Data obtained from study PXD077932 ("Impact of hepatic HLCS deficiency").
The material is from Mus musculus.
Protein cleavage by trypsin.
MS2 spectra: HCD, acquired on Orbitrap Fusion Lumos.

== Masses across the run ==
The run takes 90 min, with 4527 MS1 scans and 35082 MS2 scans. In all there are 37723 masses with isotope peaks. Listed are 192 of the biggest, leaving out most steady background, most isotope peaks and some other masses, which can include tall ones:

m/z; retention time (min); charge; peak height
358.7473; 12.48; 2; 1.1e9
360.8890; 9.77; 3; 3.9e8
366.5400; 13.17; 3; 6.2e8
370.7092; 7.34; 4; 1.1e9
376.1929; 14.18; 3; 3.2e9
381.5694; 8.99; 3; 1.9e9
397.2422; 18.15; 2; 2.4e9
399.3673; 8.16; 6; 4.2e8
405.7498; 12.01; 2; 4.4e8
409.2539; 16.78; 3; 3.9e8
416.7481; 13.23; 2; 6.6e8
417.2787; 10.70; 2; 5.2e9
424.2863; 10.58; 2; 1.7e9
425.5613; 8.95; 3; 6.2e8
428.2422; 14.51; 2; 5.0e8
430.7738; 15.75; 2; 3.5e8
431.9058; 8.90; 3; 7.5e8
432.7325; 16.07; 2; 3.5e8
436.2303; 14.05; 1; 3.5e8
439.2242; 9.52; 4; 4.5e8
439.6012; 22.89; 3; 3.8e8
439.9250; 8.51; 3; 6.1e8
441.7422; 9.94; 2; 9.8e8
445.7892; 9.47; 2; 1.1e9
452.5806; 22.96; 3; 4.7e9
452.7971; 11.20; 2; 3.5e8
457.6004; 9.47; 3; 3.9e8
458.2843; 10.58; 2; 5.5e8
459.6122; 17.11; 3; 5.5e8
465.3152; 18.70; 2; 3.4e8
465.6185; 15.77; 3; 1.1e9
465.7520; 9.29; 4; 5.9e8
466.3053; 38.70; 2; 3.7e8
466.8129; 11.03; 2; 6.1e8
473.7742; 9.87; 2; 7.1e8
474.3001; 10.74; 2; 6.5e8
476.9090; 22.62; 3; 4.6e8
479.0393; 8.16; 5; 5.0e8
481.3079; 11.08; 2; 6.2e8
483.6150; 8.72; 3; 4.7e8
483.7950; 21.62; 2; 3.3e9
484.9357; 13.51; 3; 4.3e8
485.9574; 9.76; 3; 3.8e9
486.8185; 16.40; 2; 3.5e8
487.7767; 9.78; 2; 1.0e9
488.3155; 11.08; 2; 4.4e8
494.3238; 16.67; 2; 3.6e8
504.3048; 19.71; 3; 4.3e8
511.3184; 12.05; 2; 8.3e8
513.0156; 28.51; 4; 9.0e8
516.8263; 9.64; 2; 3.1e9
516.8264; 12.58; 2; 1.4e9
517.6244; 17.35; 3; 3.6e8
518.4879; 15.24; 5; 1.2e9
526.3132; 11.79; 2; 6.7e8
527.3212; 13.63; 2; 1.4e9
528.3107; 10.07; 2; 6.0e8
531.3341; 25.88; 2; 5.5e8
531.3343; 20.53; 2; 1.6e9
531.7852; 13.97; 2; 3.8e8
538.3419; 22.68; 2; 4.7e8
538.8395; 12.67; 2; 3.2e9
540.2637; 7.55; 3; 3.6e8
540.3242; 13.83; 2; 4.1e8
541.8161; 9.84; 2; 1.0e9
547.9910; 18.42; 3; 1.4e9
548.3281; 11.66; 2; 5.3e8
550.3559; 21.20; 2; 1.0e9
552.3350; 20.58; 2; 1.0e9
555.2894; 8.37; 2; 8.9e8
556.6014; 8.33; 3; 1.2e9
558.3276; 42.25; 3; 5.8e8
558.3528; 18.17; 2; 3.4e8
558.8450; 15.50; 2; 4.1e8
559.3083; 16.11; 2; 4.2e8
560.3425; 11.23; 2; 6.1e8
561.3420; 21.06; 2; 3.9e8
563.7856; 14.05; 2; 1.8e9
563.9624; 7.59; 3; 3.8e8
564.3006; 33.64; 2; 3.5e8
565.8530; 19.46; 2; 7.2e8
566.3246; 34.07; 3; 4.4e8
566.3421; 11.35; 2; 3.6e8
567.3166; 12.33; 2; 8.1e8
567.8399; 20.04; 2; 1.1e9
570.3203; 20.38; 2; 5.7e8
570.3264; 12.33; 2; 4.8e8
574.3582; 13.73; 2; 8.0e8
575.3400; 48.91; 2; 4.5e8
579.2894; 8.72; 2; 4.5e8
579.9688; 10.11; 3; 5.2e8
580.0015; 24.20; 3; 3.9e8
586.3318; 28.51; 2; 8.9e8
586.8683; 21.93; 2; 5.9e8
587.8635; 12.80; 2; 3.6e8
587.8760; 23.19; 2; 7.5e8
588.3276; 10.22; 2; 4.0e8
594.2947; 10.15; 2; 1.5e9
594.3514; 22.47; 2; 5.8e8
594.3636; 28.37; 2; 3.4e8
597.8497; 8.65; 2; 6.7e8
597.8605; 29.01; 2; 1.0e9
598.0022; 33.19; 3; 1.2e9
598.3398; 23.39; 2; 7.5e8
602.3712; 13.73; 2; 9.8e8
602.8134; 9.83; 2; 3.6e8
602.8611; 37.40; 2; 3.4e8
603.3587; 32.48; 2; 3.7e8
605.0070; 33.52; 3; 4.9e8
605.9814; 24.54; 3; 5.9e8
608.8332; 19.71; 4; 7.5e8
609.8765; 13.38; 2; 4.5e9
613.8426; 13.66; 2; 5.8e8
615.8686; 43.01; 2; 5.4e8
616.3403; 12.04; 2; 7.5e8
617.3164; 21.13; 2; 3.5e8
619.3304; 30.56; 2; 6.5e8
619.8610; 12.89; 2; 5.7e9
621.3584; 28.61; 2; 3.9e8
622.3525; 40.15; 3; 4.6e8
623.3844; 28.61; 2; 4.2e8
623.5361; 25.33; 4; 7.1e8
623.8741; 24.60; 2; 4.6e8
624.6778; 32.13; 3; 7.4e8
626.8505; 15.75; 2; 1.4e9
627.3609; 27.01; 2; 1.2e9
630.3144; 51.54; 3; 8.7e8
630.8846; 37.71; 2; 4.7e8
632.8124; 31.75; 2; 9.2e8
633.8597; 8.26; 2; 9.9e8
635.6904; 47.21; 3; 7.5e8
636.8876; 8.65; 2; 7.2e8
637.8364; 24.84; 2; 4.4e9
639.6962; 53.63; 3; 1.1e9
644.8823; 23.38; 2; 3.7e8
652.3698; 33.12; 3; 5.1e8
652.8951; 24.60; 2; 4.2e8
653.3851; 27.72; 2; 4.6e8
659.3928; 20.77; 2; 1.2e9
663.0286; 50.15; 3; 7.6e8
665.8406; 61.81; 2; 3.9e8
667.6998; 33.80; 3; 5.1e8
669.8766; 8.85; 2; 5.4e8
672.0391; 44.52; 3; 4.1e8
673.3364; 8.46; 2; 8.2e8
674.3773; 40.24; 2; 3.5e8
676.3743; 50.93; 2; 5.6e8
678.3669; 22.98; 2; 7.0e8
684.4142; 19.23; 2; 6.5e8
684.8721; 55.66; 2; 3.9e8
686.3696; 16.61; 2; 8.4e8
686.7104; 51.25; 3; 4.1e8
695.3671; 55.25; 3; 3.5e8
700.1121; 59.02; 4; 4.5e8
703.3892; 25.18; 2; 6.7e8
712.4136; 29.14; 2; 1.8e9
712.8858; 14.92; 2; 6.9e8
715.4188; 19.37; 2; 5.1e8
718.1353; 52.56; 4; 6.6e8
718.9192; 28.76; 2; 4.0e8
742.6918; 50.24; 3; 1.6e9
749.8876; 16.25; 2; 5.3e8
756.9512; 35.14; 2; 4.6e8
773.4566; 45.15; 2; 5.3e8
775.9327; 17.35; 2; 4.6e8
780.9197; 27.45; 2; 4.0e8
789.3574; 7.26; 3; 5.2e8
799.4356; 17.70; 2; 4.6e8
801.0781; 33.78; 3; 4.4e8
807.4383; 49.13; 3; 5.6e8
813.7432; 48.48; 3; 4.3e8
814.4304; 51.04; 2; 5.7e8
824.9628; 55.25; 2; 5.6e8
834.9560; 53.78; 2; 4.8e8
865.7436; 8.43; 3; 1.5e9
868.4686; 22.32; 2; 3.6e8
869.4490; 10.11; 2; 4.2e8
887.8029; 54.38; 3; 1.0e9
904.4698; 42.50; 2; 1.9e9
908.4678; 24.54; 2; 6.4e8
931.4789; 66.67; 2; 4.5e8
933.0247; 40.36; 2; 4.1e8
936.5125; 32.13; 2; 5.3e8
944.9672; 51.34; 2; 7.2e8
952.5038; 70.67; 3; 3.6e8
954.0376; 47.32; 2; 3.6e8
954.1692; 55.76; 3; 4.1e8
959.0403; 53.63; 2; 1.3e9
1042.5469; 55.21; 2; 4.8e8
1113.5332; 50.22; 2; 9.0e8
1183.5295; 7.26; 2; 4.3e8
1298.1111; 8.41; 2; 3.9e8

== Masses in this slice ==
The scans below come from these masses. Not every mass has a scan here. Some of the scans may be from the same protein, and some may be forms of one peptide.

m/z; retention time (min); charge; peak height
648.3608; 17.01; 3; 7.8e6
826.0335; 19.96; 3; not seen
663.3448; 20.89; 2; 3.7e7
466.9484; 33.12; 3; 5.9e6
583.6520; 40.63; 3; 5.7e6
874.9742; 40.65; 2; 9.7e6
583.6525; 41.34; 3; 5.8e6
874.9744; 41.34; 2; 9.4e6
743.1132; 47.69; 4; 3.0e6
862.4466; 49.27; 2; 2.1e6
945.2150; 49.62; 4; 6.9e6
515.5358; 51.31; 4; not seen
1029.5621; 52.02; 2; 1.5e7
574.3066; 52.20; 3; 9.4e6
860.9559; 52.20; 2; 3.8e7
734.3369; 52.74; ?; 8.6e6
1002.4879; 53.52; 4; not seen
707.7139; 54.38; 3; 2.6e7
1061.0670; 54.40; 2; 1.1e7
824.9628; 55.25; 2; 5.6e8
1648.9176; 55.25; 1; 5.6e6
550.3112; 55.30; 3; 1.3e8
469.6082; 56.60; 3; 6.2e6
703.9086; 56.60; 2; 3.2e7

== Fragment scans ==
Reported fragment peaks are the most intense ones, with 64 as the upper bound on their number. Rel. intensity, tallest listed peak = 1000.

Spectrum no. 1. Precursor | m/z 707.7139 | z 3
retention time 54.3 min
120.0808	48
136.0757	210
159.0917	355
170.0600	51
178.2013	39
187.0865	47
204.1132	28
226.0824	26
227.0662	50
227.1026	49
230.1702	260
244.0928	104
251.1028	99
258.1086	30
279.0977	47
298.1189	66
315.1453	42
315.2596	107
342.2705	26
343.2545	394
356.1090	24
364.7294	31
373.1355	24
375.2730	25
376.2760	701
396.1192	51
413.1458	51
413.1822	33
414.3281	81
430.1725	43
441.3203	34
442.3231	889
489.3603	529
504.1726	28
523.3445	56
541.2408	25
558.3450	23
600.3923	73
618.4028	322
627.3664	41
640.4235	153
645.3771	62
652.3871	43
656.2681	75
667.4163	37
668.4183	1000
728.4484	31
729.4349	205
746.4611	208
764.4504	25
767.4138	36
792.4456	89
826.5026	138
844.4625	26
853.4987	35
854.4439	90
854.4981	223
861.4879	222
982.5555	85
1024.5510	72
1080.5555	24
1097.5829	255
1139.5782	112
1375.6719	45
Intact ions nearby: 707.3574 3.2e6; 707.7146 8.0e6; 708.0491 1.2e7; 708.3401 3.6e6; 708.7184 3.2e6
Best candidate: (+229.16)-IVPEWQDYDQEIK(+229.16)
Assignment confidence: 0.99
From: UDP-glucose:glycoprotein glucosyltransferase 1 (Uggt1, Q6P5E4)
Peak labels:
120.0808	48 <?>
136.0757	210 <imm Y>
159.0917	355 <imm W>
170.0600	51 <?>
178.2013	39 <?>
187.0865	47 <?>
204.1132	28 <?>
226.0824	26 <?>
227.0662	50 <?>
227.1026	49 <PE internal>
230.1702	260 <whole tag>
244.0928	104 <QD internal>
251.1028	99 <DY-CO internal>
258.1086	30 <QE internal>
279.0977	47 <DY internal>
298.1189	66 <?>
315.1453	42 <WQ internal>
315.2596	107 <a1>
342.2705	26 <?>
343.2545	394 <b1>
356.1090	24 <?>
364.7294	31 <y4-H2O^2+>
373.1355	24 <DQE internal>
375.2730	25 <?>
376.2760	701 <y1>
396.1192	51 <?>
413.1458	51 <?>
413.1822	33 <PEW internal>
414.3281	81 <a2>
430.1725	43 <WQD internal>
441.3203	34 <?>
442.3231	889 <b2>
489.3603	529 <y2>
504.1726	28 <?>
523.3445	56 <?>
541.2408	25 <PEWQ internal>
558.3450	23 <?>
600.3923	73 <y3-H2O>
618.4028	322 <y3>
627.3664	41 <?>
640.4235	153 <a4>
645.3771	62 <?>
652.3871	43 <?>
656.2681	75 <PEWQD internal>
667.4163	37 <?>
668.4183	1000 <b4>
728.4484	31 <y4-H2O>
729.4349	205 <y4-NH3>
746.4611	208 <y4>
764.4504	25 <?>
767.4138	36 <?>
792.4456	89 <?>
826.5026	138 <a5>
844.4625	26 <y5-NH3>
853.4987	35 <?>
854.4439	90 <?>
854.4981	223 <b5>
861.4879	222 <y5>
982.5555	85 <b6>
1024.5510	72 <y6>
1080.5555	24 <b7-NH3>
1097.5829	255 <b7>
1139.5782	112 <y7>
1375.6719	45 <b9>

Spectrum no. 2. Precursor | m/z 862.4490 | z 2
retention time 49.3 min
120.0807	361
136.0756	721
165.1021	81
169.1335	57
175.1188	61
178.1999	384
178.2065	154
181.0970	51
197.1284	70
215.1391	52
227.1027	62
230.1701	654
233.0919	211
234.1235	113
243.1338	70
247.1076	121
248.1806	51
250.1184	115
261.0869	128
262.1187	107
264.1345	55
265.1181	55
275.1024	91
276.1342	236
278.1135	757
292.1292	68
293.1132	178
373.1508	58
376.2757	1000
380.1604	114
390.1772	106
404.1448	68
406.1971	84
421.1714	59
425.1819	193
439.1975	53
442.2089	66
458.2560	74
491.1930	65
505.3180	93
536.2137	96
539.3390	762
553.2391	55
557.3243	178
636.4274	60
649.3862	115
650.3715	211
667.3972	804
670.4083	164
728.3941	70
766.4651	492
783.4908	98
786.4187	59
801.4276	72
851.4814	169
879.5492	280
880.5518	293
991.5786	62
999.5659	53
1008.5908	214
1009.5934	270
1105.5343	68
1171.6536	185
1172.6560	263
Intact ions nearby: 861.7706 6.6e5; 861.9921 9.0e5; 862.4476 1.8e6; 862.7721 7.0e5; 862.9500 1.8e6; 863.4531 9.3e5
Best candidate: YNFQYELVQYK(+229.16)
Assignment confidence: 0.99
From: UDP-glucose:glycoprotein glucosyltransferase 1 (Uggt1, Q6P5E4)
Peak labels:
120.0807	361 <imm F>
136.0756	721 <imm Y>
165.1021	81 <?>
169.1335	57 <?>
175.1188	61 <?>
178.1999	384 <?>
178.2065	154 <?>
181.0970	51 <?>
197.1284	70 <?>
215.1391	52 <EL-CO internal>
227.1027	62 <?>
230.1701	654 <whole tag>
233.0919	211 <?>
234.1235	113 <NF-CO internal>
243.1338	70 <EL internal>
247.1076	121 <?>
248.1806	51 <?>
250.1184	115 <a2>
261.0869	128 <b2-NH3>
262.1187	107 <NF internal>
264.1345	55 <QY-CO internal>
265.1181	55 <YE-CO internal>
275.1024	91 <YE-H2O internal>
276.1342	236 <FQ internal>
278.1135	757 <b2>
292.1292	68 <QY internal>
293.1132	178 <YE internal>
373.1508	58 <?>
376.2757	1000 <y1>
380.1604	114 <?>
390.1772	106 <NFQ internal>
404.1448	68 <?>
406.1971	84 <YEL internal>
421.1714	59 <QYE internal>
425.1819	193 <b3>
439.1975	53 <FQY internal>
442.2089	66 <?>
458.2560	74 <?>
491.1930	65 <?>
505.3180	93 <?>
536.2137	96 <b4-NH3>
539.3390	762 <y2>
553.2391	55 <b4>
557.3243	178 <?>
636.4274	60 <?>
649.3862	115 <y3-H2O>
650.3715	211 <?>
667.3972	804 <y3>
670.4083	164 <?>
728.3941	70 <?>
766.4651	492 <y4>
783.4908	98 <?>
786.4187	59 <?>
801.4276	72 <?>
851.4814	169 <?>
879.5492	280 <y5>
880.5518	293 <y5 13C>
991.5786	62 <?>
999.5659	53 <?>
1008.5908	214 <y6>
1009.5934	270 <y6 13C>
1105.5343	68 <?>
1171.6536	185 <y7>
1172.6560	263 <y7 13C>

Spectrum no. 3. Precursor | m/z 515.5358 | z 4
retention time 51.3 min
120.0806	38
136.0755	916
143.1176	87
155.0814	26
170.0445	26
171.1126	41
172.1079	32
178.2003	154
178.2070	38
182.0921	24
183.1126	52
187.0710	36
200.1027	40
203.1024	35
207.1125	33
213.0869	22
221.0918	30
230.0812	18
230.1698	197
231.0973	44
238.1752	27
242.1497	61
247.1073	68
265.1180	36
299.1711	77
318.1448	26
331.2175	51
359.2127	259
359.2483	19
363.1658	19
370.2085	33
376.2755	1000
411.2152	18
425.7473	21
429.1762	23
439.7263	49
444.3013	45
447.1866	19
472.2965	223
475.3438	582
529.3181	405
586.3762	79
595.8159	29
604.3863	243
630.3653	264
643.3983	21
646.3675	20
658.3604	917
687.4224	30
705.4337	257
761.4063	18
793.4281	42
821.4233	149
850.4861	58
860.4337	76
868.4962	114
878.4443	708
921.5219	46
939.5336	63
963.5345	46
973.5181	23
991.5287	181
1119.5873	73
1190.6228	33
Best candidate: (+229.16)-ELGEYGLQAYTEVK(+229.16) with an M+1 precursor
Assignment confidence: 0.99
From: Aldehyde dehydrogenase, mitochondrial (Aldh2, P47738)
Peak labels:
120.0806	38 <?>
136.0755	916 <imm Y>
143.1176	87 <LG-CO internal>
155.0814	26 <?>
170.0445	26 <?>
171.1126	41 <LG internal>
172.1079	32 <QA-CO internal>
178.2003	154 <?>
178.2070	38 <?>
182.0921	24 <?>
183.1126	52 <?>
187.0710	36 <GE internal>
200.1027	40 <QA internal>
203.1024	35 <TE-CO internal>
207.1125	33 <?>
213.0869	22 <TE-H2O internal>
221.0918	30 <YG internal>
230.0812	18 <?>
230.1698	197 <whole tag>
231.0973	44 <TE internal>
238.1752	27 <y2^2+>
242.1497	61 <LQ internal>
247.1073	68 <YT-H2O internal>
265.1180	36 <YT internal>
299.1711	77 <GLQ internal>
318.1448	26 <?>
331.2175	51 <a1>
359.2127	259 <b1>
359.2483	19 <y1-NH3>
363.1658	19 <QAY internal>
370.2085	33 <GLQA internal>
376.2755	1000 <y1>
411.2152	18 <?>
425.7473	21 <y5-H2O^2+>
429.1762	23 <?>
439.7263	49 <?>
444.3013	45 <a2>
447.1866	19 <?>
472.2965	223 <b2>
475.3438	582 <y2>
529.3181	405 <b3>
586.3762	79 <y3-H2O>
595.8159	29 <?>
604.3863	243 <y3>
630.3653	264 <a4>
643.3983	21 <?>
646.3675	20 <?>
658.3604	917 <b4>
687.4224	30 <y4-H2O>
705.4337	257 <y4>
761.4063	18 <?>
793.4281	42 <a5>
821.4233	149 <b5>
850.4861	58 <y5-H2O>
860.4337	76 <b6-H2O>
868.4962	114 <y5>
878.4443	708 <b6>
921.5219	46 <y6-H2O>
939.5336	63 <y6>
963.5345	46 <a7>
973.5181	23 <b7-H2O>
991.5287	181 <b7>
1119.5873	73 <b8>
1190.6228	33 <b9>

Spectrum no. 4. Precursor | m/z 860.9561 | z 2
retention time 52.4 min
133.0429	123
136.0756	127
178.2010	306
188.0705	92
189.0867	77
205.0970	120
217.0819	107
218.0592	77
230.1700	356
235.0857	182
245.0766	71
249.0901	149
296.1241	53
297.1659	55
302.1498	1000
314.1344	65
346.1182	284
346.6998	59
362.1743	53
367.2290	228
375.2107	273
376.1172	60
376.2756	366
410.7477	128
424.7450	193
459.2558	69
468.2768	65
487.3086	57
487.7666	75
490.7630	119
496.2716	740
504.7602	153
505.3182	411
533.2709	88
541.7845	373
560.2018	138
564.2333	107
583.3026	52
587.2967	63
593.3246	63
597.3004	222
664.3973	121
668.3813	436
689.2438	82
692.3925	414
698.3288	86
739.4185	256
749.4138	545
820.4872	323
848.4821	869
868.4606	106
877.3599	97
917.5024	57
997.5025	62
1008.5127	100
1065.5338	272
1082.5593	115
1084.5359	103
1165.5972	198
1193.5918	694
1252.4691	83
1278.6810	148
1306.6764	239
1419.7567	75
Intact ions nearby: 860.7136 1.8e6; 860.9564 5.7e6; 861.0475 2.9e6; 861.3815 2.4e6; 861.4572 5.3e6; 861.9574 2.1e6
Best candidate: (+229.16)-HEPVGVC(+57.02)GQIIPW
Assignment confidence: 0.99
From: Aldehyde dehydrogenase, mitochondrial (Aldh2, P47738) (or a close relative)
Peak labels:
133.0429	123 <imm C(cam)>
136.0756	127 <?>
178.2010	306 <?>
188.0705	92 <?>
189.0867	77 <?>
205.0970	120 <y1>
217.0819	107 <?>
218.0592	77 <C(+57.02)G internal>
230.1700	356 <whole tag>
235.0857	182 <?>
245.0766	71 <?>
249.0901	149 <?>
296.1241	53 <?>
297.1659	55 <?>
302.1498	1000 <y2>
314.1344	65 <?>
346.1182	284 <C(+57.02)GQ internal>
346.6998	59 <?>
362.1743	53 <?>
367.2290	228 <b1>
375.2107	273 <?>
376.1172	60 <?>
376.2756	366 <?>
410.7477	128 <?>
424.7450	193 <b6^2+>
459.2558	69 <?>
468.2768	65 <a2>
487.3086	57 <?>
487.7666	75 <?>
490.7630	119 <?>
496.2716	740 <b2>
504.7602	153 <b7^2+>
505.3182	411 <?>
533.2709	88 <b8^2+>
541.7845	373 <?>
560.2018	138 <?>
564.2333	107 <?>
583.3026	52 <?>
587.2967	63 <?>
593.3246	63 <b3>
597.3004	222 <b9^2+>
664.3973	121 <a4>
668.3813	436 <?>
689.2438	82 <?>
692.3925	414 <b4>
698.3288	86 <?>
739.4185	256 <?>
749.4138	545 <b5>
820.4872	323 <a6>
848.4821	869 <b6>
868.4606	106 <?>
877.3599	97 <?>
917.5024	57 <?>
997.5025	62 <?>
1008.5127	100 <b7>
1065.5338	272 <b8>
1082.5593	115 <?>
1084.5359	103 <?>
1165.5972	198 <a9>
1193.5918	694 <b9>
1252.4691	83 <?>
1278.6810	148 <a10>
1306.6764	239 <b10>
1419.7567	75 <b11>

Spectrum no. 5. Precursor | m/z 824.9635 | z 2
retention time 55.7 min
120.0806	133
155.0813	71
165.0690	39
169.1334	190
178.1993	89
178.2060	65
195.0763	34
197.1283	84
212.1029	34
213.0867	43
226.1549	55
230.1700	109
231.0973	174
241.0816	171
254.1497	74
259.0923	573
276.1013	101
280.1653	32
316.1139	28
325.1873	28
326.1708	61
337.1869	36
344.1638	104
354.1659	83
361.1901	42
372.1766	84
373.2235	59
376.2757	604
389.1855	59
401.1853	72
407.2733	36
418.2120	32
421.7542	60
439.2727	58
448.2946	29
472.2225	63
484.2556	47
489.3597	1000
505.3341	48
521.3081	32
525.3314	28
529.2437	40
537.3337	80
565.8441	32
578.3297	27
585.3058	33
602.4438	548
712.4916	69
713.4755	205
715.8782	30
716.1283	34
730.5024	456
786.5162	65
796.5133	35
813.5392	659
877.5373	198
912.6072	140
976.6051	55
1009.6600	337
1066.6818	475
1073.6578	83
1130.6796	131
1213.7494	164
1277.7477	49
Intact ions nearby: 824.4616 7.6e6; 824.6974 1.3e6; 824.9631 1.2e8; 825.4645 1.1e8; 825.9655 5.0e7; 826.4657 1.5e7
Best candidate: EEIFGPVM(+15.99)QILK(+229.16)
Assignment confidence: 0.99
From: Aldehyde dehydrogenase, mitochondrial (Aldh2, P47738)
Peak labels:
120.0806	133 <imm F>
155.0813	71 <GP internal>
165.0690	39 <?>
169.1334	190 <PV-CO internal>
178.1993	89 <?>
178.2060	65 <?>
195.0763	34 <?>
197.1283	84 <PV internal>
212.1029	34 <?>
213.0867	43 <?>
226.1549	55 <?>
230.1700	109 <whole tag>
231.0973	174 <a2>
241.0816	171 <b2-H2O>
254.1497	74 <GPV internal>
259.0923	573 <b2>
276.1013	101 <M(+15.99)Q internal>
280.1653	32 <?>
316.1139	28 <?>
325.1873	28 <?>
326.1708	61 <?>
337.1869	36 <?>
344.1638	104 <PVM(+15.99) internal>
354.1659	83 <b3-H2O>
361.1901	42 <?>
372.1766	84 <b3>
373.2235	59 <?>
376.2757	604 <y1>
389.1855	59 <M(+15.99)QI internal>
401.1853	72 <GPVM(+15.99) internal>
407.2733	36 <?>
418.2120	32 <?>
421.7542	60 <?>
439.2727	58 <?>
448.2946	29 <?>
472.2225	63 <PVM(+15.99)Q internal>
484.2556	47 <?>
489.3597	1000 <y2>
505.3341	48 <y7-CH4SO^2+>
521.3081	32 <?>
525.3314	28 <?>
529.2437	40 <?>
537.3337	80 <y7^2+>
565.8441	32 <y8^2+>
578.3297	27 <?>
585.3058	33 <PVM(+15.99)QI internal>
602.4438	548 <y3>
712.4916	69 <y4-H2O>
713.4755	205 <y4-NH3>
715.8782	30 <?>
716.1283	34 <?>
730.5024	456 <y4>
786.5162	65 <?>
796.5133	35 <?>
813.5392	659 <y5-CH4SO>
877.5373	198 <y5>
912.6072	140 <y6-CH4SO>
976.6051	55 <y6>
1009.6600	337 <y7-CH4SO>
1066.6818	475 <y8-CH4SO>
1073.6578	83 <y7>
1130.6796	131 <y8>
1213.7494	164 <y9-CH4SO>
1277.7477	49 <y9>

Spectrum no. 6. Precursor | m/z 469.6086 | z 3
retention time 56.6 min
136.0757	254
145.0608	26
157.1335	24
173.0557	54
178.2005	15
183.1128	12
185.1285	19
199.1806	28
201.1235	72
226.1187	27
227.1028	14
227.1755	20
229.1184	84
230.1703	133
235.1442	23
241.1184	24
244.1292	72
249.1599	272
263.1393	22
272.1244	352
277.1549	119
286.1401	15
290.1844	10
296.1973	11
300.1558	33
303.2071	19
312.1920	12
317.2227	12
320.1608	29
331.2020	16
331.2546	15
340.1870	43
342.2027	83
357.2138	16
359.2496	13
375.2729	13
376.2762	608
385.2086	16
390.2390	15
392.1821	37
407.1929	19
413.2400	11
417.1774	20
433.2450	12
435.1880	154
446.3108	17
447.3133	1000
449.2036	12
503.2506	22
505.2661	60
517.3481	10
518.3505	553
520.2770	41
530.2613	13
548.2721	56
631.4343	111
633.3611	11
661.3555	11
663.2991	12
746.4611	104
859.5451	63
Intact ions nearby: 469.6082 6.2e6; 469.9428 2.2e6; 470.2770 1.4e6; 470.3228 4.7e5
Best candidate: DGVYILDLAAK(+229.16)
Assignment confidence: 0.99
From: ATP-citrate synthase (Acly, Q91V92)
Peak labels:
136.0757	254 <imm Y>
145.0608	26 <a2>
157.1335	24 <LA-CO internal>
173.0557	54 <b2>
178.2005	15 <?>
183.1128	12 <?>
185.1285	19 <LA internal>
199.1806	28 <IL-CO internal>
201.1235	72 <LD-CO internal>
226.1187	27 <?>
227.1028	14 <?>
227.1755	20 <IL internal>
229.1184	84 <LD internal>
230.1703	133 <whole tag>
235.1442	23 <VY-CO internal>
241.1184	24 <?>
244.1292	72 <a3>
249.1599	272 <YI-CO internal>
263.1393	22 <VY internal>
272.1244	352 <b3>
277.1549	119 <YI internal>
286.1401	15 <?>
290.1844	10 <?>
296.1973	11 <?>
300.1558	33 <DLA internal>
303.2071	19 <?>
312.1920	12 <?>
317.2227	12 <?>
320.1608	29 <GVY internal>
331.2020	16 <?>
331.2546	15 <?>
340.1870	43 <?>
342.2027	83 <ILD internal>
357.2138	16 <?>
359.2496	13 <y1-NH3>
375.2729	13 <?>
376.2762	608 <y1>
385.2086	16 <?>
390.2390	15 <YIL internal>
392.1821	37 <?>
407.1929	19 <a4>
413.2400	11 <LDLA internal>
417.1774	20 <b4-H2O>
433.2450	12 <GVYI internal>
435.1880	154 <b4>
446.3108	17 <?>
447.3133	1000 <y2>
449.2036	12 <?>
503.2506	22 <?>
505.2661	60 <YILD internal>
517.3481	10 <?>
518.3505	553 <y3>
520.2770	41 <a5>
530.2613	13 <b5-H2O>
548.2721	56 <b5>
631.4343	111 <y4>
633.3611	11 <a6>
661.3555	11 <b6>
663.2991	12 <?>
746.4611	104 <y5>
859.5451	63 <y6>

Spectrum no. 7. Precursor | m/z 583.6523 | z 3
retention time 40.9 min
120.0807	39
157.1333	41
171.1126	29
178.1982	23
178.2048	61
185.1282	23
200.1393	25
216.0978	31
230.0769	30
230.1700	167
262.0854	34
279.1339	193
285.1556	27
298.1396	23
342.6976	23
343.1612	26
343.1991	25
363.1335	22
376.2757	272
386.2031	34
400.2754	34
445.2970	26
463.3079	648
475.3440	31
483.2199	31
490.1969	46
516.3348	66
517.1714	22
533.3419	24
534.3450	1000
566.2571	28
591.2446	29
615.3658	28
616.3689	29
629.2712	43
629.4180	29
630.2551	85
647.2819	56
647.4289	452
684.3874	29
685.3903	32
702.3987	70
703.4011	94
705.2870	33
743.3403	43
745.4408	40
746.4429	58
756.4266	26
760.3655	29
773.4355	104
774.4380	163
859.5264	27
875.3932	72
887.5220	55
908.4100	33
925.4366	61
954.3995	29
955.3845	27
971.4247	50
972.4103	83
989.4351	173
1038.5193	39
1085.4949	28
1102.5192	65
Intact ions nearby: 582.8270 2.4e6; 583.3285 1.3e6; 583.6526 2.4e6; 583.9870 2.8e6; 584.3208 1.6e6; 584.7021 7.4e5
Best candidate: IGNTGGM(+15.99)LDNILASK(+229.16)
Assignment confidence: 0.99
From: ATP-citrate synthase (Acly, Q91V92)
Peak labels:
120.0807	39 <?>
157.1333	41 <LA-CO internal>
171.1126	29 <b2>
178.1982	23 <?>
178.2048	61 <?>
185.1282	23 <LA internal>
200.1393	25 <?>
216.0978	31 <NT internal>
230.0769	30 <DN internal>
230.1700	167 <whole tag>
262.0854	34 <GGM(+15.99) internal>
279.1339	193 <?>
285.1556	27 <b3>
298.1396	23 <?>
342.6976	23 <?>
343.1612	26 <LDN internal>
343.1991	25 <?>
363.1335	22 <TGGM(+15.99) internal>
376.2757	272 <y1>
386.2031	34 <b4>
400.2754	34 <?>
445.2970	26 <y2-H2O>
463.3079	648 <y2>
475.3440	31 <?>
483.2199	31 <b6-NH3>
490.1969	46 <M(+15.99)LDN internal>
516.3348	66 <y3-H2O>
517.1714	22 <?>
533.3419	24 <?>
534.3450	1000 <y3>
566.2571	28 <?>
591.2446	29 <?>
615.3658	28 <?>
616.3689	29 <?>
629.2712	43 <b7-H2O>
629.4180	29 <y4-H2O>
630.2551	85 <b7-NH3>
647.2819	56 <b7>
647.4289	452 <y4>
684.3874	29 <?>
685.3903	32 <?>
702.3987	70 <?>
703.4011	94 <?>
705.2870	33 <?>
743.3403	43 <b8-NH3>
745.4408	40 <?>
746.4429	58 <?>
756.4266	26 <?>
760.3655	29 <b8>
773.4355	104 <?>
774.4380	163 <?>
859.5264	27 <?>
875.3932	72 <b9>
887.5220	55 <?>
908.4100	33 <?>
925.4366	61 <b10-CH4SO>
954.3995	29 <?>
955.3845	27 <?>
971.4247	50 <b10-H2O>
972.4103	83 <b10-NH3>
989.4351	173 <b10>
1038.5193	39 <b11-CH4SO>
1085.4949	28 <b11-NH3>
1102.5192	65 <b11>

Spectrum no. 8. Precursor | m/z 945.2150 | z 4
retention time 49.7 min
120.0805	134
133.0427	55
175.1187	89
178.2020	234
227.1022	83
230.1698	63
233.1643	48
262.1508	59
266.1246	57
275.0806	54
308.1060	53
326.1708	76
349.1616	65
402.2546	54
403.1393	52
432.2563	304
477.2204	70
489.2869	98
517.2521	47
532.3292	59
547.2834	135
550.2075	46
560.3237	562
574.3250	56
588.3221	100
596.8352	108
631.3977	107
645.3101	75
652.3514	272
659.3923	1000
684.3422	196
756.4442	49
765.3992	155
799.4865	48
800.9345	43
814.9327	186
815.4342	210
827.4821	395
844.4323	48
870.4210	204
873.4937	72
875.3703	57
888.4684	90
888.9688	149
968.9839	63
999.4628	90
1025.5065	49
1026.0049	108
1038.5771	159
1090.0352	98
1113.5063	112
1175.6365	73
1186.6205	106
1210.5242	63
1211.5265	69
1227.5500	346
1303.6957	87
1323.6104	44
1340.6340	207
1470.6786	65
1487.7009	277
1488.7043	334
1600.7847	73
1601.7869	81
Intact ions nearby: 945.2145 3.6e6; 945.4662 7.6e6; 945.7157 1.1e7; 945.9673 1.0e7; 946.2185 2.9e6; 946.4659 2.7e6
Best candidate: (+229.16)-ATSAVPAPNHQPEVFC(+57.02)NQIFINNEWHDAVSR
Assignment confidence: 0.99
From: Aldehyde dehydrogenase, mitochondrial (Aldh2, P47738)
Peak labels:
120.0805	134 <imm F>
133.0427	55 <imm C(cam)>
175.1187	89 <y1>
178.2020	234 <?>
227.1022	83 <PE internal>
230.1698	63 <whole tag>
233.1643	48 <?>
262.1508	59 <y2>
266.1246	57 <HQ internal>
275.0806	54 <C(+57.02)N internal>
308.1060	53 <FC(+57.02) internal>
326.1708	76 <PEV internal>
349.1616	65 <PNH internal>
402.2546	54 <b2>
403.1393	52 <C(+57.02)NQ internal>
432.2563	304 <y4>
477.2204	70 <PNHQ internal>
489.2869	98 <b3>
517.2521	47 <PAPNH internal>
532.3292	59 <a4>
547.2834	135 <y5>
550.2075	46 <FC(+57.02)NQ internal>
560.3237	562 <b4>
574.3250	56 <?>
588.3221	100 <b10^2+>
596.8352	108 <?>
631.3977	107 <a5>
645.3101	75 <PAPNHQ internal>
652.3514	272 <b11^2+>
659.3923	1000 <b5>
684.3422	196 <y6>
756.4442	49 <b6>
765.3992	155 <b13^2+>
799.4865	48 <a7>
800.9345	43 <?>
814.9327	186 <b14^2+>
815.4342	210 <b14^2+ 13C>
827.4821	395 <b7>
844.4323	48 <?>
870.4210	204 <y7>
873.4937	72 <?>
875.3703	57 <?>
888.4684	90 <b15^2+>
888.9688	149 <b15^2+ 13C>
968.9839	63 <?>
999.4628	90 <y8>
1025.5065	49 <b17^2+>
1026.0049	108 <b17^2+ 13C>
1038.5771	159 <b9>
1090.0352	98 <?>
1113.5063	112 <y9>
1175.6365	73 <b10>
1186.6205	106 <?>
1210.5242	63 <y10-NH3>
1211.5265	69 <y10-NH3 13C>
1227.5500	346 <y10>
1303.6957	87 <b11>
1323.6104	44 <y11-NH3>
1340.6340	207 <y11>
1470.6786	65 <y12-NH3>
1487.7009	277 <y12>
1488.7043	334 <y12 13C>
1600.7847	73 <y13>
1601.7869	81 <y13 13C>

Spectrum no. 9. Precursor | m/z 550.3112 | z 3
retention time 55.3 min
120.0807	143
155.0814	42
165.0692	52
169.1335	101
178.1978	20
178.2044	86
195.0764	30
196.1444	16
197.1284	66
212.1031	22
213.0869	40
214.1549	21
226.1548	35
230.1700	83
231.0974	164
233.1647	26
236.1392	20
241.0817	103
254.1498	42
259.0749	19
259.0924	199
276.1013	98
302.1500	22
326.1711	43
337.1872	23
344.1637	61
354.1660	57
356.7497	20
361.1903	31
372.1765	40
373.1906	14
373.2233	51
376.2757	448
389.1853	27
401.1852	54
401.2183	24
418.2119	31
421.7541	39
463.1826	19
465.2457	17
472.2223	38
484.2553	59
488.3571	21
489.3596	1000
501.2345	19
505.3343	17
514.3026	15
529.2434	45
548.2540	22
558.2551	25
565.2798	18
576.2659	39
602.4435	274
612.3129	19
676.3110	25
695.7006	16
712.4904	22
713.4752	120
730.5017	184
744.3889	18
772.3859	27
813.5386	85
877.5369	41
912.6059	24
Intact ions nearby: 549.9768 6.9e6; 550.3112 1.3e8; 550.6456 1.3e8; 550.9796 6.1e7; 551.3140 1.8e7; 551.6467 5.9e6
The same neutral mass as scan 5, in a different charge state and at about the same time. Shared peaks include scan 5's b2, b3, y1, y2, y3, y4 and y5.
Best candidate: EEIFGPVM(+15.99)QILK(+229.16)
Assignment confidence: 0.99
From: Aldehyde dehydrogenase, mitochondrial (Aldh2, P47738)
Peak labels:
120.0807	143 <imm F>
155.0814	42 <GP internal>
165.0692	52 <?>
169.1335	101 <PV-CO internal>
178.1978	20 <?>
178.2044	86 <?>
195.0764	30 <?>
196.1444	16 <?>
197.1284	66 <PV internal>
212.1031	22 <?>
213.0869	40 <?>
214.1549	21 <?>
226.1548	35 <?>
230.1700	83 <whole tag>
231.0974	164 <a2>
233.1647	26 <?>
236.1392	20 <?>
241.0817	103 <b2-H2O>
254.1498	42 <GPV internal>
259.0749	19 <?>
259.0924	199 <b2>
276.1013	98 <M(+15.99)Q internal>
302.1500	22 <FGP internal>
326.1711	43 <?>
337.1872	23 <?>
344.1637	61 <PVM(+15.99) internal>
354.1660	57 <b3-H2O>
356.7497	20 <?>
361.1903	31 <?>
372.1765	40 <b3>
373.1906	14 <?>
373.2233	51 <?>
376.2757	448 <y1>
389.1853	27 <M(+15.99)QI internal>
401.1852	54 <GPVM(+15.99) internal>
401.2183	24 <FGPV internal>
418.2119	31 <?>
421.7541	39 <?>
463.1826	19 <?>
465.2457	17 <?>
472.2223	38 <PVM(+15.99)Q internal>
484.2553	59 <?>
488.3571	21 <?>
489.3596	1000 <y2>
501.2345	19 <b4-H2O>
505.3343	17 <?>
514.3026	15 <?>
529.2434	45 <?>
548.2540	22 <?>
558.2551	25 <b5-H2O>
565.2798	18 <?>
576.2659	39 <b5>
602.4435	274 <y3>
612.3129	19 <?>
676.3110	25 <?>
695.7006	16 <?>
712.4904	22 <y4-H2O>
713.4752	120 <y4-NH3>
730.5017	184 <y4>
744.3889	18 <a7>
772.3859	27 <b7>
813.5386	85 <y5-CH4SO>
877.5369	41 <y5>
912.6059	24 <y6-CH4SO>

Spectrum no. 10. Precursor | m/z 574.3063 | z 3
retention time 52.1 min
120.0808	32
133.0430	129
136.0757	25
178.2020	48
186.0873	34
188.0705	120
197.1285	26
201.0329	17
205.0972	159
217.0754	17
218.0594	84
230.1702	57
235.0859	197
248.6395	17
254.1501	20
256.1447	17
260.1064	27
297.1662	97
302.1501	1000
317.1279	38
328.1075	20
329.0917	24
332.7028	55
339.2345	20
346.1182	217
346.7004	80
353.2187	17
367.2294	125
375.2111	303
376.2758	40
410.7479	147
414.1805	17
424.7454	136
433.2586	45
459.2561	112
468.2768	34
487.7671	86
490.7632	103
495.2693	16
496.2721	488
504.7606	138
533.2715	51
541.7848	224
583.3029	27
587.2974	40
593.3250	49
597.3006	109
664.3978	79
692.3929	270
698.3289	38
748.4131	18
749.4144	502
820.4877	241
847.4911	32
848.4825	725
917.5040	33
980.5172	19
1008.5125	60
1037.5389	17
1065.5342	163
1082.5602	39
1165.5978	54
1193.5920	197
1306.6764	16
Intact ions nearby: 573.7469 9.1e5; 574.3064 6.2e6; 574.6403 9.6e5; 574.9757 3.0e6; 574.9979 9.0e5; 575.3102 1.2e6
The same neutral mass as scan 4, at another charge and at about the same time. The peaks in common include scan 4's b7^2+, b8, b8^2+, b9, b9^2+, b10, y1 and y2.
Best candidate: (+229.16)-HEPVGVC(+57.02)GQIIPW
Assignment confidence: 0.99
From: Aldehyde dehydrogenase, mitochondrial (Aldh2, P47738) (or a close relative)
Peak labels:
120.0808	32 <?>
133.0430	129 <imm C(cam)>
136.0757	25 <?>
178.2020	48 <?>
186.0873	34 <GQ internal>
188.0705	120 <?>
197.1285	26 <PV internal>
201.0329	17 <?>
205.0972	159 <y1>
217.0754	17 <?>
218.0594	84 <C(+57.02)G internal>
230.1702	57 <whole tag>
235.0859	197 <?>
248.6395	17 <b2^2+>
254.1501	20 <PVG internal>
256.1447	17 <?>
260.1064	27 <VC(+57.02) internal>
297.1662	97 <b3^2+>
302.1501	1000 <y2>
317.1279	38 <GVC(+57.02) internal>
328.1075	20 <?>
329.0917	24 <?>
332.7028	55 <?>
339.2345	20 <a1>
346.1182	217 <C(+57.02)GQ internal>
346.7004	80 <b4^2+>
353.2187	17 <PVGV internal>
367.2294	125 <b1>
375.2111	303 <b5^2+>
376.2758	40 <?>
410.7479	147 <?>
414.1805	17 <?>
424.7454	136 <b6^2+>
433.2586	45 <?>
459.2561	112 <?>
468.2768	34 <a2>
487.7671	86 <?>
490.7632	103 <?>
495.2693	16 <?>
496.2721	488 <b2>
504.7606	138 <b7^2+>
533.2715	51 <b8^2+>
541.7848	224 <?>
583.3029	27 <?>
587.2974	40 <?>
593.3250	49 <b3>
597.3006	109 <b9^2+>
664.3978	79 <a4>
692.3929	270 <b4>
698.3289	38 <?>
748.4131	18 <?>
749.4144	502 <b5>
820.4877	241 <a6>
847.4911	32 <?>
848.4825	725 <b6>
917.5040	33 <?>
980.5172	19 <a7>
1008.5125	60 <b7>
1037.5389	17 <a8>
1065.5342	163 <b8>
1082.5602	39 <?>
1165.5978	54 <a9>
1193.5920	197 <b9>
1306.6764	16 <b10>

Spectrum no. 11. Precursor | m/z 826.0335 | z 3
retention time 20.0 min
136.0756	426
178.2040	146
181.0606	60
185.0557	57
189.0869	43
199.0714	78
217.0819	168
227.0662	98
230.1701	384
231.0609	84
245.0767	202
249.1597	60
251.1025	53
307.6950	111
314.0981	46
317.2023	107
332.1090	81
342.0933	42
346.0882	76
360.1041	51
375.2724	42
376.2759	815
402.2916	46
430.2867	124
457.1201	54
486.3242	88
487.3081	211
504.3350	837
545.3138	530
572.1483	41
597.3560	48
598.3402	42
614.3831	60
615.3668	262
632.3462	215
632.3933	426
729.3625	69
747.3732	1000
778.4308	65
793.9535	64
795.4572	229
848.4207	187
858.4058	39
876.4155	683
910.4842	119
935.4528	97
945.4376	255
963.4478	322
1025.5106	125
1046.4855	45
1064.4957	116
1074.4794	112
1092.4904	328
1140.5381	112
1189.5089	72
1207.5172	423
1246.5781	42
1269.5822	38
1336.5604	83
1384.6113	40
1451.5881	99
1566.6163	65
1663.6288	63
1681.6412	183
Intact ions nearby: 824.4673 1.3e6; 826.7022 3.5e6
Best candidate: (+229.16)-SLDSDESEDEDDDYQQK(+229.16)
Assignment confidence: 0.99
From: 28 kDa heat- and acid-stable phosphoprotein (Pdap1, Q3UHX2)
Peak labels:
136.0756	426 <imm Y>
178.2040	146 <?>
181.0606	60 <?>
185.0557	57 <?>
189.0869	43 <ES-CO internal>
199.0714	78 <ES-H2O internal>
217.0819	168 <ES internal>
227.0662	98 <DE-H2O internal>
230.1701	384 <whole tag>
231.0609	84 <DD internal>
245.0767	202 <DE internal>
249.1597	60 <?>
251.1025	53 <?>
307.6950	111 <?>
314.0981	46 <SDE-H2O internal>
317.2023	107 <b1>
332.1090	81 <SDE internal>
342.0933	42 <DED-H2O internal>
346.0882	76 <DDD internal>
360.1041	51 <DED internal>
375.2724	42 <?>
376.2759	815 <y1>
402.2916	46 <a2>
430.2867	124 <b2>
457.1201	54 <?>
486.3242	88 <y2-H2O>
487.3081	211 <y2-NH3>
504.3350	837 <y2>
545.3138	530 <b3>
572.1483	41 <?>
597.3560	48 <?>
598.3402	42 <?>
614.3831	60 <y3-H2O>
615.3668	262 <y3-NH3>
632.3462	215 <b4>
632.3933	426 <y3>
729.3625	69 <b5-H2O>
747.3732	1000 <b5>
778.4308	65 <y4-NH3>
793.9535	64 <?>
795.4572	229 <y4>
848.4207	187 <a6>
858.4058	39 <b6-H2O>
876.4155	683 <b6>
910.4842	119 <y5>
935.4528	97 <a7>
945.4376	255 <b7-H2O>
963.4478	322 <b7>
1025.5106	125 <y6>
1046.4855	45 <?>
1064.4957	116 <a8>
1074.4794	112 <b8-H2O>
1092.4904	328 <b8>
1140.5381	112 <y7>
1189.5089	72 <b9-H2O>
1207.5172	423 <b9>
1246.5781	42 <?>
1269.5822	38 <y8>
1336.5604	83 <b10>
1384.6113	40 <y9>
1451.5881	99 <b11>
1566.6163	65 <b12>
1663.6288	63 <b13-H2O>
1681.6412	183 <b13>

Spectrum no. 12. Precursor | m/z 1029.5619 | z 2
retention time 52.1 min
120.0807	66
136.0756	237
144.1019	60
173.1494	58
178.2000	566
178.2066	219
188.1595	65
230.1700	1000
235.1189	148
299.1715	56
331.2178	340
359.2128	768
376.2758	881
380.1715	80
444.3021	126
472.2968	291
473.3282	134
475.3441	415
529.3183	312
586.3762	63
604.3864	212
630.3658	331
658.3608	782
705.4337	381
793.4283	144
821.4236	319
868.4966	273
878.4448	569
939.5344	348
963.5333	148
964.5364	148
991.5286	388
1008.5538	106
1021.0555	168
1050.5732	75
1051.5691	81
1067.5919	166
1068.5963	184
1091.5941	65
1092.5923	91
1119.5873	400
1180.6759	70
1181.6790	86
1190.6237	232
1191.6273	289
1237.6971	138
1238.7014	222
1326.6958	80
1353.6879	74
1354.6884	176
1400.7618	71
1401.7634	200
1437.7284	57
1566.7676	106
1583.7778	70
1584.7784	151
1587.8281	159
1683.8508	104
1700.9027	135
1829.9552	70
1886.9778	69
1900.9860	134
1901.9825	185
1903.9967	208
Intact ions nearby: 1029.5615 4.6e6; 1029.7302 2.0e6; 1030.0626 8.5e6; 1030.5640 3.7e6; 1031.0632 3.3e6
Best candidate: (+229.16)-ELGEYGLQAYTEVK(+229.16)
Assignment confidence: 0.99
From: Aldehyde dehydrogenase, mitochondrial (Aldh2, P47738)
Peak labels:
120.0807	66 <?>
136.0756	237 <imm Y>
144.1019	60 <?>
173.1494	58 <?>
178.2000	566 <?>
178.2066	219 <?>
188.1595	65 <?>
230.1700	1000 <whole tag>
235.1189	148 <?>
299.1715	56 <GLQ internal>
331.2178	340 <a1>
359.2128	768 <b1>
376.2758	881 <y1>
380.1715	80 <?>
444.3021	126 <a2>
472.2968	291 <b2>
473.3282	134 <?>
475.3441	415 <y2>
529.3183	312 <b3>
586.3762	63 <y3-H2O>
604.3864	212 <y3>
630.3658	331 <a4>
658.3608	782 <b4>
705.4337	381 <y4>
793.4283	144 <a5>
821.4236	319 <b5>
868.4966	273 <y5>
878.4448	569 <b6>
939.5344	348 <y6>
963.5333	148 <a7>
964.5364	148 <a7 13C>
991.5286	388 <b7>
1008.5538	106 <?>
1021.0555	168 <prec-NH3^2+>
1050.5732	75 <y7-NH3>
1051.5691	81 <y7-NH3 13C>
1067.5919	166 <y7>
1068.5963	184 <y7 13C>
1091.5941	65 <a8>
1092.5923	91 <?>
1119.5873	400 <b8>
1180.6759	70 <y8>
1181.6790	86 <y8 13C>
1190.6237	232 <b9>
1191.6273	289 <b9 13C>
1237.6971	138 <y9>
1238.7014	222 <?>
1326.6958	80 <?>
1353.6879	74 <b10>
1354.6884	176 <?>
1400.7618	71 <y10>
1401.7634	200 <?>
1437.7284	57 <?>
1566.7676	106 <?>
1583.7778	70 <b12>
1584.7784	151 <?>
1587.8281	159 <?>
1683.8508	104 <?>
1700.9027	135 <?>
1829.9552	70 <?>
1886.9778	69 <?>
1900.9860	134 <?>
1901.9825	185 <?>
1903.9967	208 <?>

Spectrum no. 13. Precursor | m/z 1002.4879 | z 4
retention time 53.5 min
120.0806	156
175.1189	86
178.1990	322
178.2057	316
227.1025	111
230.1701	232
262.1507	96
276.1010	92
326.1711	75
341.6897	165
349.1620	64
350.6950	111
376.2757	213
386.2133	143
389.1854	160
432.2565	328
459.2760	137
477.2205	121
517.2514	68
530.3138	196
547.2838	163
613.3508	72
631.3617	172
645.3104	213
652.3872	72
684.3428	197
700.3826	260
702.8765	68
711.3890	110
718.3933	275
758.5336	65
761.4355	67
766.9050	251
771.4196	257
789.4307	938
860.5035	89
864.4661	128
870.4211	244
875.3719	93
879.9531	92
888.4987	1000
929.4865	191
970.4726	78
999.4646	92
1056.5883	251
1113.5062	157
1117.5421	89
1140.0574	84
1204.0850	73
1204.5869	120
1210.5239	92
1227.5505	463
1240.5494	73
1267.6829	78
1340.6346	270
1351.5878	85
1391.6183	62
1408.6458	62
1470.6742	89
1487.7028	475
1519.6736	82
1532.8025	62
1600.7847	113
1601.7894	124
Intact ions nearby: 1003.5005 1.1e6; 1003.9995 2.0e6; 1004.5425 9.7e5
Compared with scan 8, the neutral mass is about 229.09 Da heavier. Shared peaks include scan 8's y6, y7, y8, y9, y10, y11, y12 and y13. Shifted by that mass: scan 8's b2 to 631.3617 (b5 here), b3 to 718.3933 (b6 here), b4 to 789.4307 (b7 here), b5 to 888.4987 (b8 here), b7 to 1056.5883 (b10 here).
Best candidate: (+229.16)-SAAATSAVPAPNHQPEVFC(+57.02)NQIFINNEWHDAVSR
Assignment confidence: 0.99
From: Aldehyde dehydrogenase, mitochondrial (Aldh2, P47738)
Peak labels:
120.0806	156 <imm F>
175.1189	86 <y1>
178.1990	322 <?>
178.2057	316 <?>
227.1025	111 <PE internal>
230.1701	232 <whole tag>
262.1507	96 <y2>
276.1010	92 <?>
326.1711	75 <PEV internal>
341.6897	165 <?>
349.1620	64 <PNH internal>
350.6950	111 <?>
376.2757	213 <?>
386.2133	143 <?>
389.1854	160 <?>
432.2565	328 <y4>
459.2760	137 <b3>
477.2205	121 <PNHQ internal>
517.2514	68 <PAPNH internal>
530.3138	196 <b4>
547.2838	163 <y5>
613.3508	72 <b5-H2O>
631.3617	172 <b5>
645.3104	213 <PAPNHQ internal>
652.3872	72 <?>
684.3428	197 <y6>
700.3826	260 <b6-H2O>
702.8765	68 <b13^2+>
711.3890	110 <?>
718.3933	275 <b6>
758.5336	65 <?>
761.4355	67 <a7>
766.9050	251 <b14^2+>
771.4196	257 <b7-H2O>
789.4307	938 <b7>
860.5035	89 <a8>
864.4661	128 <?>
870.4211	244 <y7>
875.3719	93 <?>
879.9531	92 <b16^2+>
888.4987	1000 <b8>
929.4865	191 <b17^2+>
970.4726	78 <?>
999.4646	92 <y8>
1056.5883	251 <b10>
1113.5062	157 <y9>
1117.5421	89 <?>
1140.0574	84 <b20^2+>
1204.0850	73 <b21^2+>
1204.5869	120 <b21^2+ 13C>
1210.5239	92 <y10-NH3>
1227.5505	463 <y10>
1240.5494	73 <?>
1267.6829	78 <b12>
1340.6346	270 <y11>
1351.5878	85 <?>
1391.6183	62 <?>
1408.6458	62 <?>
1470.6742	89 <y12-NH3>
1487.7028	475 <y12>
1519.6736	82 <?>
1532.8025	62 <b14>
1600.7847	113 <y13>
1601.7894	124 <y13 13C>

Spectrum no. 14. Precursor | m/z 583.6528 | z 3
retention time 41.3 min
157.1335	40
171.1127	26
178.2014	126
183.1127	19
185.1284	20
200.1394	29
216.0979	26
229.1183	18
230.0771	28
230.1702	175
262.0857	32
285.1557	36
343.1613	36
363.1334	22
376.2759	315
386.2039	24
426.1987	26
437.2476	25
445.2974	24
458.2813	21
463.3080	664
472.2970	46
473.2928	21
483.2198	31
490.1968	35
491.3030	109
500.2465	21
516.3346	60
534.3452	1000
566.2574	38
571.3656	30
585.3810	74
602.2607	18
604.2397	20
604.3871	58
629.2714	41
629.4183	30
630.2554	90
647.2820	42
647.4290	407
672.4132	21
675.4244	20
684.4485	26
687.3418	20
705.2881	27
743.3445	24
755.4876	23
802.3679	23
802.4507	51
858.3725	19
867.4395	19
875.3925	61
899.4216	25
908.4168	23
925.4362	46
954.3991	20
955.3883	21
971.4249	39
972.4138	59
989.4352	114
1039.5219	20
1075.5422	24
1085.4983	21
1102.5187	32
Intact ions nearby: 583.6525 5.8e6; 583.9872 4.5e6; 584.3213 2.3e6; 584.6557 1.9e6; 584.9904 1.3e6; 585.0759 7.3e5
The same precursor as scan 7 and at about the same time. Shared peaks include scan 7's b7, b9, b10, b11, y1, y2, y3 and y4.
Best candidate: IGNTGGM(+15.99)LDNILASK(+229.16)
Assignment confidence: 0.99
From: ATP-citrate synthase (Acly, Q91V92)
Peak labels:
157.1335	40 <LA-CO internal>
171.1127	26 <b2>
178.2014	126 <?>
183.1127	19 <?>
185.1284	20 <LA internal>
200.1394	29 <?>
216.0979	26 <NT internal>
229.1183	18 <LD internal>
230.0771	28 <DN internal>
230.1702	175 <whole tag>
262.0857	32 <GGM(+15.99) internal>
285.1557	36 <b3>
343.1613	36 <LDN internal>
363.1334	22 <TGGM(+15.99) internal>
376.2759	315 <y1>
386.2039	24 <b4>
426.1987	26 <b5-NH3>
437.2476	25 <?>
445.2974	24 <y2-H2O>
458.2813	21 <?>
463.3080	664 <y2>
472.2970	46 <?>
473.2928	21 <?>
483.2198	31 <b6-NH3>
490.1968	35 <M(+15.99)LDN internal>
491.3030	109 <?>
500.2465	21 <b6>
516.3346	60 <y3-H2O>
534.3452	1000 <y3>
566.2574	38 <?>
571.3656	30 <?>
585.3810	74 <?>
602.2607	18 <?>
604.2397	20 <?>
604.3871	58 <?>
629.2714	41 <b7-H2O>
629.4183	30 <y4-H2O>
630.2554	90 <b7-NH3>
647.2820	42 <b7>
647.4290	407 <y4>
672.4132	21 <?>
675.4244	20 <?>
684.4485	26 <?>
687.3418	20 <?>
705.2881	27 <?>
743.3445	24 <b8-NH3>
755.4876	23 <?>
802.3679	23 <?>
802.4507	51 <?>
858.3725	19 <b9-NH3>
867.4395	19 <?>
875.3925	61 <b9>
899.4216	25 <?>
908.4168	23 <?>
925.4362	46 <b10-CH4SO>
954.3991	20 <?>
955.3883	21 <?>
971.4249	39 <b10-H2O>
972.4138	59 <b10-NH3>
989.4352	114 <b10>
1039.5219	20 <?>
1075.5422	24 <?>
1085.4983	21 <b11-NH3>
1102.5187	32 <b11>

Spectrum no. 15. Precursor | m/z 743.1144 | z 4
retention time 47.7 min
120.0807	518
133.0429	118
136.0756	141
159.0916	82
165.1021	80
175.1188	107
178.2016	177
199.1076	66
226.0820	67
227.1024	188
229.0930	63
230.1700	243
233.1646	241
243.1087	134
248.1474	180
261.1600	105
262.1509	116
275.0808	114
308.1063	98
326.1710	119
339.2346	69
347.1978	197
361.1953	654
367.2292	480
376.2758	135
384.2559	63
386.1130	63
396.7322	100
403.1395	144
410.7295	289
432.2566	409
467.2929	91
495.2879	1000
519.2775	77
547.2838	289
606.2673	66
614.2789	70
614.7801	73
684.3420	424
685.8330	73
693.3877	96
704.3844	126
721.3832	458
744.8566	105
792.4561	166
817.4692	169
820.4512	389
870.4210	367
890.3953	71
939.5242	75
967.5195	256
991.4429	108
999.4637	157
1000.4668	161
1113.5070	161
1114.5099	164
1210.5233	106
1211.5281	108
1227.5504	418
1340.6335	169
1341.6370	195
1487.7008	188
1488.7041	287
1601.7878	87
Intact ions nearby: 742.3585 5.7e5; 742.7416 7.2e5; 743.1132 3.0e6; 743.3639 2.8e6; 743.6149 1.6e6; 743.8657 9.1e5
Compared with scan 8, this peptide measures about 808.40 Da lighter. The peaks in common include scan 8's y5, y6, y7, y8, y9, y10, y11 and y12. Shifted by that mass, divided by the ion's charge: scan 8's b10 to 367.2292 (b1 here), b11 to 495.2879 (b2 here), b11^2+ to 248.1474 (b2^2+ here), b13^2+ to 361.1953 (b4^2+ here), b14^2+ to 410.7295 (b5^2+ here).
Best candidate: (+229.16)-HQPEVFC(+57.02)NQIFINNEWHDAVSR
Assignment confidence: 0.99
From: Aldehyde dehydrogenase, mitochondrial (Aldh2, P47738)
Peak labels:
120.0807	518 <imm F>
133.0429	118 <imm C(cam)>
136.0756	141 <?>
159.0916	82 <imm W>
165.1021	80 <?>
175.1188	107 <y1>
178.2016	177 <?>
199.1076	66 <PE-CO internal>
226.0820	67 <?>
227.1024	188 <PE internal>
229.0930	63 <NN internal>
230.1700	243 <whole tag>
233.1646	241 <IF-CO internal>
243.1087	134 <NQ internal>
248.1474	180 <b2^2+>
261.1600	105 <IF internal>
262.1509	116 <y2>
275.0808	114 <C(+57.02)N internal>
308.1063	98 <FC(+57.02) internal>
326.1710	119 <PEV internal>
339.2346	69 <a1>
347.1978	197 <?>
361.1953	654 <b4^2+>
367.2292	480 <b1>
376.2758	135 <?>
384.2559	63 <?>
386.1130	63 <?>
396.7322	100 <?>
403.1395	144 <C(+57.02)NQ internal>
410.7295	289 <b5^2+>
432.2566	409 <y4>
467.2929	91 <a2>
495.2879	1000 <b2>
519.2775	77 <?>
547.2838	289 <y5>
606.2673	66 <?>
614.2789	70 <y10^2+>
614.7801	73 <y10^2+ 13C>
684.3420	424 <y6>
685.8330	73 <?>
693.3877	96 <a4>
704.3844	126 <?>
721.3832	458 <b4>
744.8566	105 <?>
792.4561	166 <a5>
817.4692	169 <?>
820.4512	389 <b5>
870.4210	367 <y7>
890.3953	71 <?>
939.5242	75 <a6>
967.5195	256 <b6>
991.4429	108 <?>
999.4637	157 <y8>
1000.4668	161 <y8 13C>
1113.5070	161 <y9>
1114.5099	164 <y9 13C>
1210.5233	106 <y10-NH3>
1211.5281	108 <y10-NH3 13C>
1227.5504	418 <y10>
1340.6335	169 <y11>
1341.6370	195 <y11 13C>
1487.7008	188 <y12>
1488.7041	287 <y12 13C>
1601.7878	87 <?>

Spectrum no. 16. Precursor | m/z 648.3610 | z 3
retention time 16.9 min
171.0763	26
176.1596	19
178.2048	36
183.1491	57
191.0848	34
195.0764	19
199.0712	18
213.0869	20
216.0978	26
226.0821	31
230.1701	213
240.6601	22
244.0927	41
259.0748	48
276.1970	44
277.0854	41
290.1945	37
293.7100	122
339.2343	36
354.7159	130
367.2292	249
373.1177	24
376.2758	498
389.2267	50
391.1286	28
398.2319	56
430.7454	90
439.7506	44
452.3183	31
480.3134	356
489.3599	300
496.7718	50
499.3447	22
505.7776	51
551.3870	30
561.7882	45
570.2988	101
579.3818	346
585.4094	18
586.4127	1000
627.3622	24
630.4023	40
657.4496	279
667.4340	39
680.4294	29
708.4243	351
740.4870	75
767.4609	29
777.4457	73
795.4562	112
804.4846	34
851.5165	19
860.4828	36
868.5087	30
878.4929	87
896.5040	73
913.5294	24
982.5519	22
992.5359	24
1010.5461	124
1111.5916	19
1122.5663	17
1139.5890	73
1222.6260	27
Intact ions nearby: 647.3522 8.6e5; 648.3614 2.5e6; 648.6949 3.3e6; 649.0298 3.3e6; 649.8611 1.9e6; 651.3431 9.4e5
Best candidate: (+229.16)-HLVESTNEM(+15.99)APLK(+229.16)
Assignment confidence: 0.99
From: UDP-glucose:glycoprotein glucosyltransferase 1 (Uggt1, Q6P5E4)
Peak labels:
171.0763	26 <?>
176.1596	19 <?>
178.2048	36 <?>
183.1491	57 <?>
191.0848	34 <?>
195.0764	19 <?>
199.0712	18 <?>
213.0869	20 <?>
216.0978	26 <TN internal>
226.0821	31 <NE-H2O internal>
230.1701	213 <whole tag>
240.6601	22 <b2^2+>
244.0927	41 <NE internal>
259.0748	48 <EM(+15.99)-H2O internal>
276.1970	44 <?>
277.0854	41 <EM(+15.99) internal>
290.1945	37 <b3^2+>
293.7100	122 <y3^2+>
339.2343	36 <a1>
354.7159	130 <b4^2+>
367.2292	249 <b1>
373.1177	24 <NEM(+15.99)-H2O internal>
376.2758	498 <y1>
389.2267	50 <b5-H2O^2+>
391.1286	28 <NEM(+15.99) internal>
398.2319	56 <b5^2+>
430.7454	90 <?>
439.7506	44 <b6-H2O^2+>
452.3183	31 <a2>
480.3134	356 <b2>
489.3599	300 <y2>
496.7718	50 <b7-H2O^2+>
499.3447	22 <?>
505.7776	51 <b7^2+>
551.3870	30 <a3>
561.7882	45 <b8-NH3^2+>
570.2988	101 <b8^2+>
579.3818	346 <b3>
585.4094	18 <?>
586.4127	1000 <y3>
627.3622	24 <?>
630.4023	40 <?>
657.4496	279 <y4>
667.4340	39 <?>
680.4294	29 <a4>
708.4243	351 <b4>
740.4870	75 <y5-CH4SO>
767.4609	29 <a5>
777.4457	73 <b5-H2O>
795.4562	112 <b5>
804.4846	34 <y5>
851.5165	19 <?>
860.4828	36 <?>
868.5087	30 <a6>
878.4929	87 <b6-H2O>
896.5040	73 <b6>
913.5294	24 <?>
982.5519	22 <a7>
992.5359	24 <b7-H2O>
1010.5461	124 <b7>
1111.5916	19 <a8>
1122.5663	17 <b8-NH3>
1139.5890	73 <b8>
1222.6260	27 <b9-CH4SO>

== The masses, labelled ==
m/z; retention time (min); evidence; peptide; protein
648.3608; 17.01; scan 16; (+229.16)-HLVESTNEM(+15.99)APLK(+229.16); Uggt1
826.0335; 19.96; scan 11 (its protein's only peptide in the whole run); (+229.16)-SLDSDESEDEDDDYQQK(+229.16); Pdap1 (rests on one peptide)
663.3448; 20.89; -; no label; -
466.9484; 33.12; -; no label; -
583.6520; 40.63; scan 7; IGNTGGM(+15.99)LDNILASK(+229.16); Acly
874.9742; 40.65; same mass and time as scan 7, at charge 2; IGNTGGM(+15.99)LDNILASK(+229.16); Acly
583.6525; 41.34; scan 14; IGNTGGM(+15.99)LDNILASK(+229.16); Acly
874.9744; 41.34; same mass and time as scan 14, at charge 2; IGNTGGM(+15.99)LDNILASK(+229.16); Acly
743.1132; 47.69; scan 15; (+229.16)-HQPEVFC(+57.02)NQIFINNEWHDAVSR; Aldh2
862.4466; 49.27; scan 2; YNFQYELVQYK(+229.16); Uggt1
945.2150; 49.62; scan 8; (+229.16)-ATSAVPAPNHQPEVFC(+57.02)NQIFINNEWHDAVSR; Aldh2
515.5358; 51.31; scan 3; (+229.16)-ELGEYGLQAYTEVK(+229.16) with an M+1 precursor; Aldh2
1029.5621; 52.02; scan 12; (+229.16)-ELGEYGLQAYTEVK(+229.16); Aldh2
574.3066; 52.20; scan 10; (+229.16)-HEPVGVC(+57.02)GQIIPW; Aldh2 (or a close relative)
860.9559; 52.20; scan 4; (+229.16)-HEPVGVC(+57.02)GQIIPW; Aldh2 (or a close relative)
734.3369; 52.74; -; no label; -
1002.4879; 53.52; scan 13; (+229.16)-SAAATSAVPAPNHQPEVFC(+57.02)NQIFINNEWHDAVSR; Aldh2
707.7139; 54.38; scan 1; (+229.16)-IVPEWQDYDQEIK(+229.16); Uggt1
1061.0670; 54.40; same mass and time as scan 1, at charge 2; (+229.16)-IVPEWQDYDQEIK(+229.16); Uggt1
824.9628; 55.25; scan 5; EEIFGPVM(+15.99)QILK(+229.16); Aldh2
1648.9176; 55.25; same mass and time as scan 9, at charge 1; EEIFGPVM(+15.99)QILK(+229.16); Aldh2
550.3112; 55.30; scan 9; EEIFGPVM(+15.99)QILK(+229.16); Aldh2
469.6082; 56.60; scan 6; DGVYILDLAAK(+229.16); Acly
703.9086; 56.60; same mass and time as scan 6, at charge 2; DGVYILDLAAK(+229.16); Acly

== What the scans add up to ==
- Scans 1, 2 and 16: 3 peptides of UDP-glucose:glycoprotein glucosyltransferase 1 (Uggt1, Q6P5E4). These scans cover residues 307-319, 1310-1320 and 1509-1521 of its 1551 residues.
- Scans 3, 4, 5, 8, 9, 10, 12, 13 and 15: 6 peptides of Aldehyde dehydrogenase, mitochondrial (Aldh2, P47738). These scans cover residues 20-53, 175-187, 417-428 and 495-508 of its 519 residues. 1 of the peptides could also come from a close relative.
- Scans 6, 7 and 14: 2 peptides of ATP-citrate synthase (Acly, Q91V92). These scans cover residues 210-220 and 626-640 of its 1091 residues.